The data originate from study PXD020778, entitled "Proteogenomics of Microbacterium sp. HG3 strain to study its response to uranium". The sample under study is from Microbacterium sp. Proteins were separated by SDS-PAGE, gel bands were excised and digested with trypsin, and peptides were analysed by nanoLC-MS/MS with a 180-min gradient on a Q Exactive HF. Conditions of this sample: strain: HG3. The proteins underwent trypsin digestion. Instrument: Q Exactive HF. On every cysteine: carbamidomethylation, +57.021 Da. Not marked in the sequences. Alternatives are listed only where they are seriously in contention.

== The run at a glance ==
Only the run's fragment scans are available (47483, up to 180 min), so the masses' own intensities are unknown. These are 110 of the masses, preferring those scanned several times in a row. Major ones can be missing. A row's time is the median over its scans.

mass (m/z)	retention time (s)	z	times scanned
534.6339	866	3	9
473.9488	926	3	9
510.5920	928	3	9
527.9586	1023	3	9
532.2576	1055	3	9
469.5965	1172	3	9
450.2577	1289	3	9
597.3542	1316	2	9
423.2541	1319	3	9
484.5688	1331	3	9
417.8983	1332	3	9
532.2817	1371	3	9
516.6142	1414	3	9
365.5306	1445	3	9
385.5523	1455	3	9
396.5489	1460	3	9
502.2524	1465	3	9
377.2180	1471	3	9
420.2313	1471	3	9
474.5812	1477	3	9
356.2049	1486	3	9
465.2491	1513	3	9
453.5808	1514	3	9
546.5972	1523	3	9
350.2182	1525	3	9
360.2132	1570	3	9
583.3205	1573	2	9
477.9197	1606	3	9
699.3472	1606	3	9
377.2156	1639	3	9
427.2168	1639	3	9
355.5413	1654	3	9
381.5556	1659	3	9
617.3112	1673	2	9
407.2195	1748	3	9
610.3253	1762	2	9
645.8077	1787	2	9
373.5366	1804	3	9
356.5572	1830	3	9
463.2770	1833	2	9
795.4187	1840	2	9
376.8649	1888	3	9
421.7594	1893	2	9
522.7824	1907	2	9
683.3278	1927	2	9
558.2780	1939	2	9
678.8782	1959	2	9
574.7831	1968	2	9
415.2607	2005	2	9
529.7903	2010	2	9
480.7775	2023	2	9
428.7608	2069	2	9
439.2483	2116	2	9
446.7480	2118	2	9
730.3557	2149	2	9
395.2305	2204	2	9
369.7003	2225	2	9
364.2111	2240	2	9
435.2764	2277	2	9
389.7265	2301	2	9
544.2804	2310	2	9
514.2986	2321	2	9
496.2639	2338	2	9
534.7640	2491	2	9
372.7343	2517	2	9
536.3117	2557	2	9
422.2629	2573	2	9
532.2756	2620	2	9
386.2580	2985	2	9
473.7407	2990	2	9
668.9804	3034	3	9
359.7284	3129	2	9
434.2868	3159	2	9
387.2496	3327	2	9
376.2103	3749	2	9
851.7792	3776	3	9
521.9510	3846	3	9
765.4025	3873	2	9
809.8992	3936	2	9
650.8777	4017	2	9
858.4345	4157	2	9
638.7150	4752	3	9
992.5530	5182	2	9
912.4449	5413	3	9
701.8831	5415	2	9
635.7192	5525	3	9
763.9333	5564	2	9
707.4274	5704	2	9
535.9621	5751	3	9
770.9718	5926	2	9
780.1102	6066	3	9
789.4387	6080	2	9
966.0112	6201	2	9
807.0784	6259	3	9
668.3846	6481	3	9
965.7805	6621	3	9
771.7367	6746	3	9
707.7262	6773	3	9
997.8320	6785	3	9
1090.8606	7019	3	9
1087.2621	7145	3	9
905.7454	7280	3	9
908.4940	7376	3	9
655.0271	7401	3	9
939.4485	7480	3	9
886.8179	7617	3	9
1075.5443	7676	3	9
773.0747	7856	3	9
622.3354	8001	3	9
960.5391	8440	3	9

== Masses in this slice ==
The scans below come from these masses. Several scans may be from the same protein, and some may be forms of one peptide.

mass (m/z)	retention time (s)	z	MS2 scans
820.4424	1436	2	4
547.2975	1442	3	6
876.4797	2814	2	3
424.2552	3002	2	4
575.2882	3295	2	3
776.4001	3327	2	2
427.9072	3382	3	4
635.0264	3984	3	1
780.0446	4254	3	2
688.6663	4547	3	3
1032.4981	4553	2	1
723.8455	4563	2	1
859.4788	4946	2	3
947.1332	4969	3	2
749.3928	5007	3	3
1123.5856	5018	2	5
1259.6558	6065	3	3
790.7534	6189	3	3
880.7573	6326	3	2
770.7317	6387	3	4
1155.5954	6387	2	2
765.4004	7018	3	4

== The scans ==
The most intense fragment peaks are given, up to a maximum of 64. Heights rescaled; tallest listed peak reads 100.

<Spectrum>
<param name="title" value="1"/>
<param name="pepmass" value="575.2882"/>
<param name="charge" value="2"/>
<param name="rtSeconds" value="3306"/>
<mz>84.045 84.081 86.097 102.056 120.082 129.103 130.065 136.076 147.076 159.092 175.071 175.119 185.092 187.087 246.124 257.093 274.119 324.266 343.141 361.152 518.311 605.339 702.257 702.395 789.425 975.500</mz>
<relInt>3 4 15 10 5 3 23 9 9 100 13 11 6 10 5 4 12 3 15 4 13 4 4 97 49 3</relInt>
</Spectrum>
Putative IDs:
1. SSWSPSPVFR, 99%
From: Phosphoribosylformylglycinamidine cyclo-ligase (purM, A0ACD4B6V3, Microbacterium maritypicum)
What each peak is: 120.082: immonium F; 147.076: a2; 159.092: immonium W; 175.071: b2; 175.119: y1; 185.092: int(SP); 246.124: int(SW-CO); 274.119: int(SW); 343.141: b3-H2O; 361.152: b3; 518.311: y4; 605.339: y5; 702.395: y6; 789.425: y7; 975.500: y8

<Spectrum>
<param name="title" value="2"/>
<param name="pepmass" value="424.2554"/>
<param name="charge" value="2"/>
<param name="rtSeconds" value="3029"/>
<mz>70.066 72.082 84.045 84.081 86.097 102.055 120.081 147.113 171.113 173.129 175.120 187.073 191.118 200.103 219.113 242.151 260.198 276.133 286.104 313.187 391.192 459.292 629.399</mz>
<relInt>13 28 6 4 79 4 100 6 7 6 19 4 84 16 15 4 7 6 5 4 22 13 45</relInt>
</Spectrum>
Putative IDs:
1. AFGIAQLK, 99%
From: PH domain-containing protein (PWF71_03185, A0AAJ5VCF8, Microbacterium maritypicum)
What each peak is: 84.045: immonium Q-NH3; 84.081: immonium K-NH3; 86.097: immonium L/I; 120.081: immonium F; 147.113: y1; 171.113: int(GI); 191.118: a2; 200.103: int(AQ); 219.113: b2; 242.151: int(QL); 260.198: y2; 276.133: b3; 313.187: int(IAQ); 459.292: y4; 629.399: y6

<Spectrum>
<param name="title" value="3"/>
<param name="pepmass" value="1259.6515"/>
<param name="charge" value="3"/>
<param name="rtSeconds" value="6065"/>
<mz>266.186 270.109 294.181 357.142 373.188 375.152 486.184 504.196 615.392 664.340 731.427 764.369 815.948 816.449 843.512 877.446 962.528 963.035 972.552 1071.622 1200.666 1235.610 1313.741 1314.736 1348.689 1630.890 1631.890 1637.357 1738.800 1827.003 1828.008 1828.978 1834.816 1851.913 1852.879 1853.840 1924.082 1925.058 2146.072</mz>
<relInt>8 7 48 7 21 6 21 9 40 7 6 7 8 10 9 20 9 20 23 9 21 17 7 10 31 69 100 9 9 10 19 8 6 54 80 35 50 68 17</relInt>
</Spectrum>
Putative IDs: not identified
Seems to contain ions of: SEGTEPFQVAAAGGHAEVLPPVPGYLEVELDKLQAR/3 at m/z 1258.98, with 375.152: b4; 504.196: b5; 615.392: y5; 972.552: y8; 1071.622: y9; 1200.666: y10; 1313.741: y11; 1630.890: y14; 1738.800: b18; 1827.003: y16

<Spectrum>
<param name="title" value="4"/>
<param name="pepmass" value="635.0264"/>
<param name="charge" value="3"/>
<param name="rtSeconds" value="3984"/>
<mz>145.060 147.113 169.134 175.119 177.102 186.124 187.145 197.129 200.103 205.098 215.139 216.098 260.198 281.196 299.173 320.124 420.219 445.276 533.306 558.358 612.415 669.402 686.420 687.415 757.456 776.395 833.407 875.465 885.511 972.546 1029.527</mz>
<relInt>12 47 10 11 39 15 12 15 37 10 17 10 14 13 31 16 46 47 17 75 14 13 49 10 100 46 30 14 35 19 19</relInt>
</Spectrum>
Putative IDs:
1. GKITIVGFDSGAAQINAIK, 99%
From: ABC transporter substrate-binding protein (NMQ05_16040, A0ACD4B5K0, Microbacterium maritypicum)
What each peak is: 145.060: int(SG); 147.113: y1; 177.102: int(GF-CO); 186.124: b2; 187.145: int(IT-CO); 197.129: int(IT-H2O); 200.103: int(AQ); 205.098: int(GF); 215.139: int(IT); 216.098: int(SGA); 260.198: y2; 281.196: b3-H2O; 299.173: int(INA); 320.124: int(GFD); 445.276: y4; 558.358: y5; 612.415: b6; 686.420: y6; 757.456: y7; 885.511: y9; 972.546: y10
Likely co-fragmented peptide: AKELFDEPVVNEIASSR/3 at m/z 635.33, with 175.119: y1; 420.219: y4; 533.306: y5; 776.395: y7; 833.407: b7; 1029.527: b9

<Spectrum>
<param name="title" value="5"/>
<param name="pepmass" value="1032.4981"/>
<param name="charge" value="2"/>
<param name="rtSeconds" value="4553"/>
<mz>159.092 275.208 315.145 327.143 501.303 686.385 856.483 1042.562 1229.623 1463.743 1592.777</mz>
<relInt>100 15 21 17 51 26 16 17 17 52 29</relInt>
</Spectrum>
Putative IDs:
1. ASWQESFDAWAVANPEKK, 90%
What each peak is: 159.092: immonium W; 275.208: y2; 315.145: int(WQ); 327.143: b3-H2O; 501.303: y4; 686.385: y6; 856.483: y8; 1042.562: y9

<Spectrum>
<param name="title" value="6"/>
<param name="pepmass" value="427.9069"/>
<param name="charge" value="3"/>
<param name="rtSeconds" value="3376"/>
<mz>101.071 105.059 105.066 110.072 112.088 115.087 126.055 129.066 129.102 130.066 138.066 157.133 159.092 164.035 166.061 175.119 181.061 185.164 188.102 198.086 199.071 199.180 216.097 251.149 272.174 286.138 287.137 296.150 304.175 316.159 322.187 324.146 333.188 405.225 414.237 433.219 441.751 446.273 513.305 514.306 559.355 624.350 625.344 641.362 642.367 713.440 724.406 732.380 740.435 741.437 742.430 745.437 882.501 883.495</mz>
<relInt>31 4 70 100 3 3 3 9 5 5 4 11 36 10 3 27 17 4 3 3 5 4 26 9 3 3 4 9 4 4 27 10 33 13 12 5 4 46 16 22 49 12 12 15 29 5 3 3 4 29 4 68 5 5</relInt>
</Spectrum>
Putative IDs:
1. SQALHWLIGTR, 99%
What each peak is: 101.071: immonium Q; 110.072: immonium H; 112.088: immonium R-NH3; 159.092: immonium W; 175.119: y1; 188.102: a2; 198.086: b2-H2O; 199.071: b2-NH3; 216.097: b2; 251.149: int(LH); 287.137: b3; 296.150: int(HW-CO); 316.159: y3-NH3; 322.187: int(ALH); 324.146: int(HW); 333.188: y3; 441.751: y7++; 446.273: y4; 559.355: y5; 745.437: y6; 882.501: y7

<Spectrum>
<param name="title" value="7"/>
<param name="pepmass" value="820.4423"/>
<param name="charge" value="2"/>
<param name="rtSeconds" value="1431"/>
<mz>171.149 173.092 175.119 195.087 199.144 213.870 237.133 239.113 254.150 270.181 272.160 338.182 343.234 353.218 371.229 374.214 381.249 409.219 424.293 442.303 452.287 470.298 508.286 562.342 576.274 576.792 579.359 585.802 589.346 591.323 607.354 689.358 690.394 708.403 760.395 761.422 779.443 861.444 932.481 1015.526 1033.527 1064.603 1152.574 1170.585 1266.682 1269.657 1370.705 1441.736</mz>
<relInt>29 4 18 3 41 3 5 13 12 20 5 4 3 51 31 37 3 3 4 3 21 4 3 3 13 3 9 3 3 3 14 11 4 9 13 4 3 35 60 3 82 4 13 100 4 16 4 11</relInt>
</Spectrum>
Putative IDs:
1. VVATVHTATALSDAQR, 99%
What each peak is: 171.149: a2; 173.092: int(AT); 175.119: y1; 199.144: b2; 237.133: int(VH); 239.113: int(HT); 254.150: int(VAT-H2O); 270.181: b3; 272.160: int(VAT); 338.182: int(TVH); 343.234: a4; 353.218: b4-H2O; 371.229: b4; 374.214: y3; 409.219: int(ATVH); 442.303: a5; 452.287: b5-H2O; 470.298: b5; 576.274: y5; 576.792: y11-H2O++; 579.359: a6; 585.802: y11++; 589.346: b6-H2O; 607.354: b6; 689.358: y6; 690.394: b7-H2O; 708.403: b7; 760.395: y7; 761.422: b8-H2O; 779.443: b8; 861.444: y8; 932.481: y9; 1015.526: y10-H2O; 1033.527: y10; 1064.603: b11; 1152.574: y11-H2O; 1170.585: y11; 1266.682: b13; 1269.657: y12; 1370.705: y13; 1441.736: y14

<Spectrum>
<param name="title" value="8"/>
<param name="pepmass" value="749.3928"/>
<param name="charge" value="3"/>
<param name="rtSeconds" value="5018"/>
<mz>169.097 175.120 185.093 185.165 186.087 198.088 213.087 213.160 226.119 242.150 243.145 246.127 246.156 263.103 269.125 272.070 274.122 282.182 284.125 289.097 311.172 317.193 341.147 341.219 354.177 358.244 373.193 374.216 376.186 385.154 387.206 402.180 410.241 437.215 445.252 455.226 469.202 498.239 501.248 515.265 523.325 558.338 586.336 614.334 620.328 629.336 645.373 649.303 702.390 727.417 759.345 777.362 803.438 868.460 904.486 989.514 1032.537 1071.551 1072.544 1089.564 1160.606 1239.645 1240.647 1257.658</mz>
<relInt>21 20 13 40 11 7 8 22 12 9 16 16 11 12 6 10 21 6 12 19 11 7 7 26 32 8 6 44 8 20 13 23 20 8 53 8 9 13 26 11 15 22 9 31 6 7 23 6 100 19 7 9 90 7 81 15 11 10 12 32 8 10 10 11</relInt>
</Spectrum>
Putative IDs:
1. VIQCIIFDPAGQTTGSLAGAAR, 99%
What each peak is: 169.097: int(PA); 175.120: y1; 185.093: int(DP-CO); 185.165: a2; 186.087: int(GQ); 213.087: int(DP); 213.160: b2; 226.119: int(PAG); 242.150: int(IQ); 246.127: int(CI-CO); 246.156: y2; 263.103: int(FD); 274.122: int(CI); 284.125: int(DPA); 289.097: int(QC); 317.193: y3; 341.147: int(DPAG); 341.219: b3; 354.177: int(PAGQ); 374.216: y4; 376.186: int(IFD); 387.206: int(CII); 402.180: int(IQC); 445.252: y5; 455.226: int(PAGQT); 501.248: b4; 515.265: int(IQCI); 558.338: y6; 586.336: a5; 614.334: b5; 620.328: y14-H2O++; 629.336: y14++; 645.373: y7; 702.390: y8; 727.417: b6; 803.438: y9; 904.486: y10; 989.514: b8; 1032.537: y11; 1071.551: y12-H2O; 1072.544: y12-NH3; 1089.564: y12; 1160.606: y13; 1239.645: y14-H2O; 1240.647: y14-H2O isotope; 1257.658: y14

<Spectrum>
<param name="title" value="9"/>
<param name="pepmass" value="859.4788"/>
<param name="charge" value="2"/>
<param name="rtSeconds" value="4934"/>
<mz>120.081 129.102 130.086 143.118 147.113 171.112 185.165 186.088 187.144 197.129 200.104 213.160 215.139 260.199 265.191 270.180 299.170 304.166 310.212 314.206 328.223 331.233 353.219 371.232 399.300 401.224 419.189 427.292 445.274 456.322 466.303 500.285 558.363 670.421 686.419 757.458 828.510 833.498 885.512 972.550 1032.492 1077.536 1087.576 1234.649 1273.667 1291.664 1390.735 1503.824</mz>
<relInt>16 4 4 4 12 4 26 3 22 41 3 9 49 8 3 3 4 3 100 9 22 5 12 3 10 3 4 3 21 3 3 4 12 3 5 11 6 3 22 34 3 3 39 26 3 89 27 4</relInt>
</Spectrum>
Against scan 4, the neutral mass is about 185.11 Da lighter. The peaks in common include scan 4's y1, y2, y4, y5, y6, y7, y9 and y10. Shifted by that mass: that scan's b6 to 427.292 (b4 here).
Putative IDs:
1. ITIVGFDSGAAQINAIK, 99%
From: ABC transporter substrate-binding protein (NMQ05_16040, A0ACD4B5K0, Microbacterium maritypicum)
What each peak is: 120.081: immonium F; 129.102: y1-H2O; 130.086: y1-NH3; 147.113: y1; 185.165: int(IV-CO); 186.088: int(NA); 187.144: a2; 197.129: b2-H2O; 200.104: int(AQ); 213.160: int(IV); 215.139: b2; 260.199: y2; 270.180: int(IVG); 299.170: int(INA); 304.166: int(VGF); 310.212: b3-H2O; 314.206: y3-NH3; 328.223: b3; 331.233: y3; 371.232: int(TIVG); 399.300: a4; 427.292: b4; 445.274: y4; 466.303: b5-H2O; 558.363: y5; 686.419: y6; 757.458: y7; 885.512: y9; 972.550: y10; 1087.576: y11; 1234.649: y12; 1273.667: b13; 1291.664: y13; 1390.735: y14; 1503.824: y15

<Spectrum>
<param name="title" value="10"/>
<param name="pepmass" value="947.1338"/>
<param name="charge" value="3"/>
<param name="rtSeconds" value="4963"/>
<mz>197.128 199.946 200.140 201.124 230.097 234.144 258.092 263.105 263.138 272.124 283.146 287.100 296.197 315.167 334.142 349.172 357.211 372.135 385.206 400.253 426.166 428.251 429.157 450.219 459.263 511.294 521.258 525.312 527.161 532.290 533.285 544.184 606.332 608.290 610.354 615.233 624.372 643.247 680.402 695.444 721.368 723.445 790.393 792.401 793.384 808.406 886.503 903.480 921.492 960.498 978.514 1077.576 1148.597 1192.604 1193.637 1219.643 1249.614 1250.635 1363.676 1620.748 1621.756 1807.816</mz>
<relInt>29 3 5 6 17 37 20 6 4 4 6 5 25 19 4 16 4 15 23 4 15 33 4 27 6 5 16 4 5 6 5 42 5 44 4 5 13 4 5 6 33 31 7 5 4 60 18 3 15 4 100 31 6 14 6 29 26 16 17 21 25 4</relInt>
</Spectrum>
Putative IDs:
1. AKDIPVVYFDAPCNGDVGLSLSATDSK, 99%
From: ABC transporter substrate-binding protein (NMQ05_16040, A0ACD4B5K0, Microbacterium maritypicum)
What each peak is: 197.128: int(PV); 200.140: b2; 201.124: int(LS); 230.097: int(PC-CO); 234.144: y2; 258.092: int(PC); 263.105: int(FD); 263.138: int(VY); 272.124: int(GDV); 287.100: int(NGD); 296.197: int(PVV); 315.167: b3; 334.142: int(FDA); 349.172: y3; 357.211: int(KDI); 372.135: int(PCN); 385.206: int(DVGL); 400.253: a4; 426.166: int(YFD); 428.251: b4; 429.157: int(PCNG); 450.219: y4; 459.263: int(PVVY); 521.258: y5; 525.312: b5; 544.184: int(PCNGD); 606.332: int(PVVYF); 608.290: y6; 624.372: b6; 643.247: int(PCNGDV); 695.444: a7; 721.368: y7; 723.445: b7; 790.393: y8-H2O; 808.406: y8; 886.503: b8; 903.480: y9-H2O; 921.492: y9; 960.498: y10-H2O; 978.514: y10; 1077.576: y11; 1148.597: b10; 1192.604: y12; 1219.643: b11; 1249.614: y13; 1363.676: y14; 1620.748: y16; 1621.756: y16 isotope

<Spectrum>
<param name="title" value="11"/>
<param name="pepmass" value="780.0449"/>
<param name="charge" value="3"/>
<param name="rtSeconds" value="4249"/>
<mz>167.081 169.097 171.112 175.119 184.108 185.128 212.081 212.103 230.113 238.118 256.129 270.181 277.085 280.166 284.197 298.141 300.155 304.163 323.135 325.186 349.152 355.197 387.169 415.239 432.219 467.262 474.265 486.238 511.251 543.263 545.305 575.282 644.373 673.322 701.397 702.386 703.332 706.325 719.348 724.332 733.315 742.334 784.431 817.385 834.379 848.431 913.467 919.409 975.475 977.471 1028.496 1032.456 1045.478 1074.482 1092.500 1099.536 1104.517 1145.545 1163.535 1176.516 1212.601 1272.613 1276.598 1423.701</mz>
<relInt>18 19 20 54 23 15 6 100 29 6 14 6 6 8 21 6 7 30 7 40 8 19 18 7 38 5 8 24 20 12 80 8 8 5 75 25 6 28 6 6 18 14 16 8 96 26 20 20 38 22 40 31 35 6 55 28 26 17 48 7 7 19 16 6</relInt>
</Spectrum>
Putative IDs:
1. TQNPETAPLNPAEGTDLDALDR, 90%
From: PH domain-containing protein (PWF71_03185, A0AAJ5VCF8, Microbacterium maritypicum)
What each peak is: 175.119: y1; 212.103: b2-H2O; 230.113: b2; 298.141: int(PAE); 300.155: int(LDA); 325.186: int(PLN); 474.265: y4; 702.386: y6; 724.332: b7-H2O; 742.334: b7; 975.475: y9; 1104.517: y10; 1145.545: b11-H2O; 1272.613: y12

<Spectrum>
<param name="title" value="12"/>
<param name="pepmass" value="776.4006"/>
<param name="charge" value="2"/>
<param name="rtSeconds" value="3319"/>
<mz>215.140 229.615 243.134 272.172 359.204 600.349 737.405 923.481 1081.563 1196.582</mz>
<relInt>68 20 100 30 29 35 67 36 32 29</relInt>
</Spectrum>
Putative IDs:
1. LELDGTWHQISPR, 99%
From: PH domain-containing protein (PWF71_03185, A0AAJ5VCF8, Microbacterium maritypicum)
What each peak is: 215.140: a2; 243.134: b2; 272.172: y2; 359.204: y3; 600.349: y5; 737.405: y6; 923.481: y7; 1081.563: y9; 1196.582: y10

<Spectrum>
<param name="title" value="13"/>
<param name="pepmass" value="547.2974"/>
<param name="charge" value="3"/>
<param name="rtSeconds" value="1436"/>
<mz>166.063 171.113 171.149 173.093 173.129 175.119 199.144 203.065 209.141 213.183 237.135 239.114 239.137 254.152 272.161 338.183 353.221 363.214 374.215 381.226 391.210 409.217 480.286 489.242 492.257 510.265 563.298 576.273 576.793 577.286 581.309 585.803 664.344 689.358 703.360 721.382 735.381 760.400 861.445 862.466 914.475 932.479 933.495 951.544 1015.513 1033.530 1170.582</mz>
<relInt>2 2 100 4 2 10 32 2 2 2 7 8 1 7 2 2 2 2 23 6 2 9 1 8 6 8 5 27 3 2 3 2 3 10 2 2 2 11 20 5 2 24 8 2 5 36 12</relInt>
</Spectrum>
The same neutral mass as scan 7, at another charge and at about the same time. Shared peaks include that scan's y5, y6, y7, y8, y9, y10, y11 and y11++.
Putative IDs:
1. VVATVHTATALSDAQR, 99%
What each peak is: 171.113: int(VA); 171.149: a2; 173.093: int(AT); 175.119: y1; 199.144: b2; 203.065: int(SD); 209.141: int(VH-CO); 237.135: int(VH); 239.114: int(HT); 254.152: int(VAT-H2O); 272.161: int(VAT); 338.183: int(TVH); 353.221: b4-H2O; 374.215: y3; 409.217: int(ATVH); 489.242: y4; 576.273: y5; 576.793: y11-H2O++; 577.286: y11-NH3++; 585.803: y11++; 689.358: y6; 721.382: y14++; 760.400: y7; 861.445: y8; 914.475: y9-H2O; 932.479: y9; 1015.513: y10-H2O; 1033.530: y10; 1170.582: y11

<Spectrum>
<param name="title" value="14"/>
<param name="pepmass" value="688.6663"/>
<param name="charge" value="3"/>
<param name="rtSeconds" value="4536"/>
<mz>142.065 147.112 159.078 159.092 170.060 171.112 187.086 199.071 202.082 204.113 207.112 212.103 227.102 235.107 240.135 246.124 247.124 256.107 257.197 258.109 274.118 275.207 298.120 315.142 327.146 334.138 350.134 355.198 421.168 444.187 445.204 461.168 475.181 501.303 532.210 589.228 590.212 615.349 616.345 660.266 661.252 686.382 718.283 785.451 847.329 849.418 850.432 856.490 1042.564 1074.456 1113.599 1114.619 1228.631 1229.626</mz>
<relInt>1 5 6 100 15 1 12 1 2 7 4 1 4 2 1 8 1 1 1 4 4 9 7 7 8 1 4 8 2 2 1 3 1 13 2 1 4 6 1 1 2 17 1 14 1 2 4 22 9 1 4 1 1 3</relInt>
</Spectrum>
The same neutral mass as scan 5, at another charge and at about the same time. Recurring here: that scan's y2, y4, y6, y8 and y9.
Putative IDs:
1. ASWQESFDAWAVANPEKK, 99%
What each peak is: 147.112: y1; 159.078: b2; 159.092: immonium W; 171.112: int(AV); 207.112: int(SF-CO); 212.103: int(NP); 227.102: int(PE); 235.107: int(SF); 246.124: int(SW-CO); 256.107: int(SW-H2O); 257.197: y2-H2O; 258.109: int(QE); 274.118: int(SW); 275.207: y2; 327.146: b3-H2O; 334.138: int(FDA); 350.134: int(SFD); 355.198: int(PEK); 421.168: int(SFDA); 444.187: int(WQE); 501.303: y4; 615.349: y5; 686.382: y6; 785.451: y7; 856.490: y8; 1042.564: y9; 1113.599: y10; 1228.631: y11

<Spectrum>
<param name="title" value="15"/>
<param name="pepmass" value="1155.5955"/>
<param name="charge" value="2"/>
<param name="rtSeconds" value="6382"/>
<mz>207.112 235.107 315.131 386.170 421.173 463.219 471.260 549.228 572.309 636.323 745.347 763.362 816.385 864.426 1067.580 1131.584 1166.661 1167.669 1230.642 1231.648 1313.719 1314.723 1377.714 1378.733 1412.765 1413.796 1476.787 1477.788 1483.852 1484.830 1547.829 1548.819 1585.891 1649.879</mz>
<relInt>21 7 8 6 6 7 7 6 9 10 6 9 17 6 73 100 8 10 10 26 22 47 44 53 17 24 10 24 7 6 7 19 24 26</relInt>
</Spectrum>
Putative IDs:
1. AYLDAGATAVFVPGILDM[+15.9949]NVTR, 90%
What each peak is: 207.112: a2; 235.107: b2; 315.131: int(DAGA); 463.219: b4; 471.260: y4-H2O; 636.323: y5; 745.347: b8-H2O; 763.362: b8; 816.385: b9-H2O; 864.426: y7; 1067.580: y10-CH4SO; 1131.584: y10; 1230.642: y11; 1313.719: y12-CH4SO; 1377.714: y12; 1476.787: y13; 1547.829: y14

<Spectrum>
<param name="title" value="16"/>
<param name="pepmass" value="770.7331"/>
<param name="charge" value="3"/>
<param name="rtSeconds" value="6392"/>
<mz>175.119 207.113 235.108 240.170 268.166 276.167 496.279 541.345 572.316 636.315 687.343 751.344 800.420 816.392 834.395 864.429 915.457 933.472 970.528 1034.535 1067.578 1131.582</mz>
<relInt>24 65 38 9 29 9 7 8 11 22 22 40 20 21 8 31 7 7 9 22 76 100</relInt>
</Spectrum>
Same neutral mass as scan 15, in a different charge state and at about the same time. Recurring here: scan 15's b2, y5, y7 and y10.
Putative IDs:
1. AYLDAGATAVFVPGILDM[+15.9949]NVTR, 90%
What each peak is: 175.119: y1; 207.113: a2; 235.108: b2; 268.166: int(PGI); 276.167: y2; 496.279: int(PGILD); 572.316: y5-CH4SO; 636.315: y5; 687.343: y6-CH4SO; 751.344: y6; 816.392: b9-H2O; 834.395: b9; 864.429: y7; 915.457: b10-H2O; 933.472: b10; 970.528: y9-CH4SO; 1034.535: y9; 1131.582: y10

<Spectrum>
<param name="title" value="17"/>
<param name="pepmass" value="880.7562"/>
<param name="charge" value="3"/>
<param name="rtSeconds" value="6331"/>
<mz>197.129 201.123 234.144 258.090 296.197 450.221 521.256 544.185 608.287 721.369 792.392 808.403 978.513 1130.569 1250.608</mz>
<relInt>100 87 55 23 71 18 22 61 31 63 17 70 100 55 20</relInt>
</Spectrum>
Compared with scan 10, this peptide measures about 199.13 Da lighter. Recurring here: that scan's y2, y4, y5, y6, y7, y8 and y10.
Putative IDs:
1. DIPVVYFDAPCNGDVGLSLSATDSK, 90%
From: ABC transporter substrate-binding protein (NMQ05_16040, A0ACD4B5K0, Microbacterium maritypicum)
What each peak is: 197.129: int(PV); 201.123: a2; 234.144: y2; 258.090: int(PC); 296.197: int(PVV); 450.221: y4; 521.256: y5; 544.185: int(PCNGD); 608.287: y6; 721.369: y7; 808.403: y8; 978.513: y10

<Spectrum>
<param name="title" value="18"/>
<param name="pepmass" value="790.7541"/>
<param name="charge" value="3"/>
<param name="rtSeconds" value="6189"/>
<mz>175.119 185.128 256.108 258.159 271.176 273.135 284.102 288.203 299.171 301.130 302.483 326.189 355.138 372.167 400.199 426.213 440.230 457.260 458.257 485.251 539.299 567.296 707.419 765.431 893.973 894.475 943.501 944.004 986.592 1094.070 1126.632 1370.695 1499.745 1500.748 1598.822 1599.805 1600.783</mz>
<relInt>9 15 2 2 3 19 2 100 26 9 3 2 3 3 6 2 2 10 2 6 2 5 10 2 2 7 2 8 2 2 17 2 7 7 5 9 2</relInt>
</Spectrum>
Putative IDs:
1. LANWVEEDPSSRPFLLLDLR, 90%
What each peak is: 175.119: y1; 185.128: b2; 271.176: a3; 273.135: int(NW-CO); 288.203: y2; 299.171: b3; 301.130: int(NW); 372.167: int(ANW); 400.199: int(NWV); 485.251: b4; 567.296: b5-NH3; 707.419: y12++; 893.973: y15++; 943.501: y16++; 986.592: y8

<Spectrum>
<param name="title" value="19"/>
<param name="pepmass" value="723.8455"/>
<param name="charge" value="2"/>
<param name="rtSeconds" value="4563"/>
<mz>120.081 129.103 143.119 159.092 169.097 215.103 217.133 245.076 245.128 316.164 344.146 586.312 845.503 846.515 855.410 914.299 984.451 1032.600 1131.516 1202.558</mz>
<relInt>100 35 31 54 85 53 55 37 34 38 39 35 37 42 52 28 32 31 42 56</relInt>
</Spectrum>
Putative IDs:
1. FPAFEGPDWQPR, 90%
What each peak is: 120.081: immonium F; 159.092: immonium W; 169.097: int(PA); 217.133: a2; 245.128: b2; 316.164: b3; 586.312: y4; 855.410: y7; 984.451: y8; 1131.516: y9; 1202.558: y10

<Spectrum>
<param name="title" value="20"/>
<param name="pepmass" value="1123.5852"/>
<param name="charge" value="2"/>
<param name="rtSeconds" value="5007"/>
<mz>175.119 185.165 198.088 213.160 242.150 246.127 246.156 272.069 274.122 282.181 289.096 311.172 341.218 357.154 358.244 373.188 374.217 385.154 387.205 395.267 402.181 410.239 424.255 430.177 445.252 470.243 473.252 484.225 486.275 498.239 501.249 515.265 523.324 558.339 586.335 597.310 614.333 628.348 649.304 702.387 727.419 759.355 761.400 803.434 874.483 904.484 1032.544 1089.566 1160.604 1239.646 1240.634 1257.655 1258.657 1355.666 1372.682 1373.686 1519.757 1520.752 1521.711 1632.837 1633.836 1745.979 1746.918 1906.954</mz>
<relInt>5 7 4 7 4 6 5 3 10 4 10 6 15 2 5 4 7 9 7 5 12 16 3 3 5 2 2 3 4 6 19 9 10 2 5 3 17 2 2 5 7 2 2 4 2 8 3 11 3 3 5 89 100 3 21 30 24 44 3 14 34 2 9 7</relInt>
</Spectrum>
The same neutral mass as scan 8, at another charge and at about the same time. The peaks in common include that scan's y6, y8, y9, y10, y11, y12, y13 and y14.
Putative IDs:
1. VIQCIIFDPAGQTTGSLAGAAR, 99%
What each peak is: 175.119: y1; 185.165: a2; 213.160: b2; 242.150: int(IQ); 246.127: int(CI-CO); 246.156: y2; 274.122: int(CI); 289.096: int(QC); 341.218: b3; 374.217: y4; 387.205: int(CII); 402.181: int(IQC); 445.252: y5; 473.252: a4; 484.225: b4-NH3; 501.249: b4; 515.265: int(IQCI); 558.339: y6; 586.335: a5; 597.310: b5-NH3; 614.333: b5; 702.387: y8; 727.419: b6; 803.434: y9; 874.483: b7; 904.484: y10; 1032.544: y11; 1089.566: y12; 1160.604: y13; 1239.646: y14-H2O; 1240.634: y14-NH3; 1257.655: y14; 1258.657: y14 isotope; 1355.666: y15-NH3; 1372.682: y15; 1373.686: y15 isotope; 1519.757: y16; 1520.752: y16 isotope; 1632.837: y17

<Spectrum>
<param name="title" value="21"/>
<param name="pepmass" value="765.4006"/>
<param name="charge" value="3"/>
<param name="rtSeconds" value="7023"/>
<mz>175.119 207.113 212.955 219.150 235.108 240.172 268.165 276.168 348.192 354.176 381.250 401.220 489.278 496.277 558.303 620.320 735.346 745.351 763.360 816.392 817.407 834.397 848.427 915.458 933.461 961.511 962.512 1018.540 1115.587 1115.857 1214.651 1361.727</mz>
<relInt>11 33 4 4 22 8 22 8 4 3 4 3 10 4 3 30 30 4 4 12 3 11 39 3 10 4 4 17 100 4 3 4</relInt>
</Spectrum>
Compared with scan 15, the neutral mass is about 16.00 Da lighter. Recurring here: scan 15's b2 and b8. Shifted by that mass: that scan's y5 to 620.320, y7 to 848.427, y10 to 1115.587, y11 to 1214.651, y12 to 1361.727.
Putative IDs:
1. AYLDAGATAVFVPGILDMNVTR, 99%
What each peak is: 175.119: y1; 207.113: a2; 235.108: b2; 268.165: int(PGI); 276.168: y2; 348.192: b3; 381.250: int(PGIL); 401.220: int(FVPG); 489.278: y4; 496.277: int(PGILD); 558.303: y10++; 620.320: y5; 735.346: y6; 745.351: b8-H2O; 763.360: b8; 816.392: b9-H2O; 834.397: b9; 848.427: y7; 915.458: b10-H2O; 933.461: b10; 961.511: y8; 962.512: y8 isotope; 1018.540: y9; 1115.587: y10; 1214.651: y11; 1361.727: y12

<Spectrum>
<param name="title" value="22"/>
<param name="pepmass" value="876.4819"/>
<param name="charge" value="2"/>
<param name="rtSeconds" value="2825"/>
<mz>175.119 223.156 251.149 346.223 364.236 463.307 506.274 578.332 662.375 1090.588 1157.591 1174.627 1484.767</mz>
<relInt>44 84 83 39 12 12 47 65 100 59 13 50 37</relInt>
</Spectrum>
Putative IDs:
1. HILVDGQLVDRPSFR, 99%
From: 30S ribosomal protein S4 (rpsD, A0ACD4BAF8, Microbacterium maritypicum)
What each peak is: 175.119: y1; 223.156: a2; 251.149: b2; 346.223: b3-H2O; 364.236: b3; 463.307: b4; 506.274: y4; 578.332: b5; 662.375: y5; 1090.588: b10; 1157.591: y10-NH3; 1174.627: y10; 1484.767: y13-NH3

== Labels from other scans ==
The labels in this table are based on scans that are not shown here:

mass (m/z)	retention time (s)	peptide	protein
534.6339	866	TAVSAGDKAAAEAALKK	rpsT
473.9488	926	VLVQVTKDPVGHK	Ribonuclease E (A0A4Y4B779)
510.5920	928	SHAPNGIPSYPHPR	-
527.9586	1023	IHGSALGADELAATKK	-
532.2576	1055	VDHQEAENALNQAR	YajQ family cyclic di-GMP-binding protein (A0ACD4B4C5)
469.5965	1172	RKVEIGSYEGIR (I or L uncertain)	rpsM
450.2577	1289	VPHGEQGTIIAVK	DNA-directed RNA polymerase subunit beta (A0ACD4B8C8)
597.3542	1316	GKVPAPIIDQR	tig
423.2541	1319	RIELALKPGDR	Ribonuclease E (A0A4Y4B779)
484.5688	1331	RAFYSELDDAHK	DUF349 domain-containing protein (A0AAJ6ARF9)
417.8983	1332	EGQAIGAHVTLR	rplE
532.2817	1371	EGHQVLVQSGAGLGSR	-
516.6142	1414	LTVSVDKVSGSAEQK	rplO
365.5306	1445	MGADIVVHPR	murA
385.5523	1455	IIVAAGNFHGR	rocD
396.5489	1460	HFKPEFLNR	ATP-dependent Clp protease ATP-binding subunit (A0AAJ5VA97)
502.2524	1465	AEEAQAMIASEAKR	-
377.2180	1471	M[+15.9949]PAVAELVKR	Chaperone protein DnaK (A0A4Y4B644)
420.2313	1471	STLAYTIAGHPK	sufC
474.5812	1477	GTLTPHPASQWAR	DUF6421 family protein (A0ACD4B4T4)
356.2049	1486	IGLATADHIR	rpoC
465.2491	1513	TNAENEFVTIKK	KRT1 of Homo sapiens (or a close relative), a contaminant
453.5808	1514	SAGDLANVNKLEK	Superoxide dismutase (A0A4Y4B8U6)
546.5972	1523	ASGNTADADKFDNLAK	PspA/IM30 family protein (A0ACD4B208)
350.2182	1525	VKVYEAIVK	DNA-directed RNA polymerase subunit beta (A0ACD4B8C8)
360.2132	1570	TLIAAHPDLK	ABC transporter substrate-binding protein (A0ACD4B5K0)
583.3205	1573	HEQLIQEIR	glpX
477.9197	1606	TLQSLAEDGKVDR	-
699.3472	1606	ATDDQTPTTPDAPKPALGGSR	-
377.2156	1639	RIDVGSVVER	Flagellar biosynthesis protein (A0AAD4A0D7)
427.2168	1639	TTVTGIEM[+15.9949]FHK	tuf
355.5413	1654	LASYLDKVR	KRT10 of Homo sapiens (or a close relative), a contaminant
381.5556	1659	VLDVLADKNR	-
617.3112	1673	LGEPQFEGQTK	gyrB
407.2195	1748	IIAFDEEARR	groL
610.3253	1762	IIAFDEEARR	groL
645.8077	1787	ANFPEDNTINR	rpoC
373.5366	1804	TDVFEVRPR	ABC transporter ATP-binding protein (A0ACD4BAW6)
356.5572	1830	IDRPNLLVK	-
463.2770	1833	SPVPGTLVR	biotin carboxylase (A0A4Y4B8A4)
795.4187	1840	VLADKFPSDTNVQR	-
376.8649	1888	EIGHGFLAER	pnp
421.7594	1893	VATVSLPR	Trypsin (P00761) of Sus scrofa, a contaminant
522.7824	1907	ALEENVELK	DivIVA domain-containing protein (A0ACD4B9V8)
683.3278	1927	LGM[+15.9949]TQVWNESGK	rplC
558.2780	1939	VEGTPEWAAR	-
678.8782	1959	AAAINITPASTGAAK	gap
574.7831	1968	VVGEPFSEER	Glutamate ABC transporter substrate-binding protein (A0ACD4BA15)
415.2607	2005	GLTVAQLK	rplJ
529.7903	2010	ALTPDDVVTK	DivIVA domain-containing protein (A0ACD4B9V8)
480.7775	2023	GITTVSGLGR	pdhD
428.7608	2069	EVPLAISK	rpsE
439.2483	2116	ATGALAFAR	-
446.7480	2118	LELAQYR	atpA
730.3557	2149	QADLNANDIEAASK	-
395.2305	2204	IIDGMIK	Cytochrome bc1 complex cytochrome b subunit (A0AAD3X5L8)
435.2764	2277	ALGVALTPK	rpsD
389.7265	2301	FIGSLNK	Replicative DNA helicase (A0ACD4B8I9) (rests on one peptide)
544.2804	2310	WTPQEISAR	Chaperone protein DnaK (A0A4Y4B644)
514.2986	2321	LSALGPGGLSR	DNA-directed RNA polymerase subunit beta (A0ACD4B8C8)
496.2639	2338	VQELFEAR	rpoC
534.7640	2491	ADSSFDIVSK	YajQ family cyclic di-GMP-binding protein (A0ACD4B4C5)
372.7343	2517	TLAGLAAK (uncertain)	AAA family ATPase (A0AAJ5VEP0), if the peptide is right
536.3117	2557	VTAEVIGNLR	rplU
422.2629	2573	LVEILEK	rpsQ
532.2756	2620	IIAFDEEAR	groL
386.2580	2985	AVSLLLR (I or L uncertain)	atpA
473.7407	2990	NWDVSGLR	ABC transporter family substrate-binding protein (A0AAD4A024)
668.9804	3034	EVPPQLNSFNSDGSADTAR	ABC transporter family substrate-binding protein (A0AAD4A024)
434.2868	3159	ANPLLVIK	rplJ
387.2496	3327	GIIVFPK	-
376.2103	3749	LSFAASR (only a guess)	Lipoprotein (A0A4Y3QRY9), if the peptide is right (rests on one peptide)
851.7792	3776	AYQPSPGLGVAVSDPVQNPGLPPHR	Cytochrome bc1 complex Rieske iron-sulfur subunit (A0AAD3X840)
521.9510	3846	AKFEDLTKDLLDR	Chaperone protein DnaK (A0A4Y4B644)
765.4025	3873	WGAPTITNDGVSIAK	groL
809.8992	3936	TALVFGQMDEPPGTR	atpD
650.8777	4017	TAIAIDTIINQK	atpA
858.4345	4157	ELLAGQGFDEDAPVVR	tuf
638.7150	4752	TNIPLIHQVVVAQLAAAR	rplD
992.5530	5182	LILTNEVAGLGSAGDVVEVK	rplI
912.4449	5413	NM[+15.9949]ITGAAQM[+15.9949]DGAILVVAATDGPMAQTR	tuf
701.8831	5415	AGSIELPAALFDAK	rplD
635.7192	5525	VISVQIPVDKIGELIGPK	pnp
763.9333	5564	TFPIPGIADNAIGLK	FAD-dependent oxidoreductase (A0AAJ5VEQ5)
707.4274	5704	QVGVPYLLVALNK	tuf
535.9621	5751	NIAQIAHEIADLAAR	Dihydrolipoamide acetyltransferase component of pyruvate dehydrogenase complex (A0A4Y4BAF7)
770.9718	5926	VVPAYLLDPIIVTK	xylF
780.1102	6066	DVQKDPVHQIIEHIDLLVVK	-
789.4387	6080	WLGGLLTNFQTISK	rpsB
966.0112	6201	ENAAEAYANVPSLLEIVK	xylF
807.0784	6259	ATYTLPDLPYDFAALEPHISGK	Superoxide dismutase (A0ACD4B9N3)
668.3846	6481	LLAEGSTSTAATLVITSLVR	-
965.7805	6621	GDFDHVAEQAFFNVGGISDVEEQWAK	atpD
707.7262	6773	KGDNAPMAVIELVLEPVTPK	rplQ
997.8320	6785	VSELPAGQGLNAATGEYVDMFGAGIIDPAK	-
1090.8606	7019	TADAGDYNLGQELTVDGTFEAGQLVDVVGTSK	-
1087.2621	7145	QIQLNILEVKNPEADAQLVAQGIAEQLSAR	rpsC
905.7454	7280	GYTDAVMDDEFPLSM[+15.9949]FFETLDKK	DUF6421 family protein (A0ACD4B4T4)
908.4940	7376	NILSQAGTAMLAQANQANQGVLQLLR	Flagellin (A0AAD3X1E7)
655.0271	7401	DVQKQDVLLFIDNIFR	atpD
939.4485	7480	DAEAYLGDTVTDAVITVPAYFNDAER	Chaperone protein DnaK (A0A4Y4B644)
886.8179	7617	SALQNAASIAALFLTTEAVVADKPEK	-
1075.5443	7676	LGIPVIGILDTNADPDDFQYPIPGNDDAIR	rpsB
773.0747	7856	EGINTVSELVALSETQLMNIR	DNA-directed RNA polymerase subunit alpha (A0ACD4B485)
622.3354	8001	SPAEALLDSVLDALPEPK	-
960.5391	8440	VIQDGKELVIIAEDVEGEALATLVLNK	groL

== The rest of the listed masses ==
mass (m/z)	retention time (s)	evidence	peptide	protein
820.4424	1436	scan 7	VVATVHTATALSDAQR	-
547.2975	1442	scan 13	VVATVHTATALSDAQR	-
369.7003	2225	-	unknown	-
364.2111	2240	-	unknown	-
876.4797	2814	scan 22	HILVDGQLVDRPSFR	rpsD
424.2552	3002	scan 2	AFGIAQLK	PH domain-containing protein (A0AAJ5VCF8)
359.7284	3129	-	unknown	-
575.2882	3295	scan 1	SSWSPSPVFR	purM
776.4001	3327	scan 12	LELDGTWHQISPR	PH domain-containing protein (A0AAJ5VCF8)
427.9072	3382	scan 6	SQALHWLIGTR	-
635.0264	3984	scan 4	GKITIVGFDSGAAQINAIK	ABC transporter substrate-binding protein (A0ACD4B5K0)
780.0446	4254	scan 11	TQNPETAPLNPAEGTDLDALDR	PH domain-containing protein (A0AAJ5VCF8)
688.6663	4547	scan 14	ASWQESFDAWAVANPEKK	-
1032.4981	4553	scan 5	ASWQESFDAWAVANPEKK	-
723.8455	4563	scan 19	FPAFEGPDWQPR	-
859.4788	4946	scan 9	ITIVGFDSGAAQINAIK	ABC transporter substrate-binding protein (A0ACD4B5K0)
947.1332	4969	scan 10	AKDIPVVYFDAPCNGDVGLSLSATDSK	ABC transporter substrate-binding protein (A0ACD4B5K0)
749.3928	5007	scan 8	VIQCIIFDPAGQTTGSLAGAAR	-
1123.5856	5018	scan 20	VIQCIIFDPAGQTTGSLAGAAR	-
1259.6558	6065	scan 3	unknown	-
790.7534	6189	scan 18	LANWVEEDPSSRPFLLLDLR	-
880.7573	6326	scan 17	DIPVVYFDAPCNGDVGLSLSATDSK	ABC transporter substrate-binding protein (A0ACD4B5K0)
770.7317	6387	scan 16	AYLDAGATAVFVPGILDM[+15.9949]NVTR	-
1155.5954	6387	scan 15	AYLDAGATAVFVPGILDM[+15.9949]NVTR	-
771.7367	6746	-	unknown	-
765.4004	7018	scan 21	AYLDAGATAVFVPGILDMNVTR	-

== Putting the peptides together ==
- Scans 2, 11 and 12: 3 peptides of PH domain-containing protein (PWF71_03185, A0AAJ5VCF8, Microbacterium maritypicum). These scans cover residues 2-23, 38-50 and 148-155 of its 193 residues.
- Scans 4, 9, 10 and 17: 4 peptides of ABC transporter substrate-binding protein (NMQ05_16040, A0ACD4B5K0, Microbacterium maritypicum). These scans cover residues 124-150 and 255-273 of its 332 residues.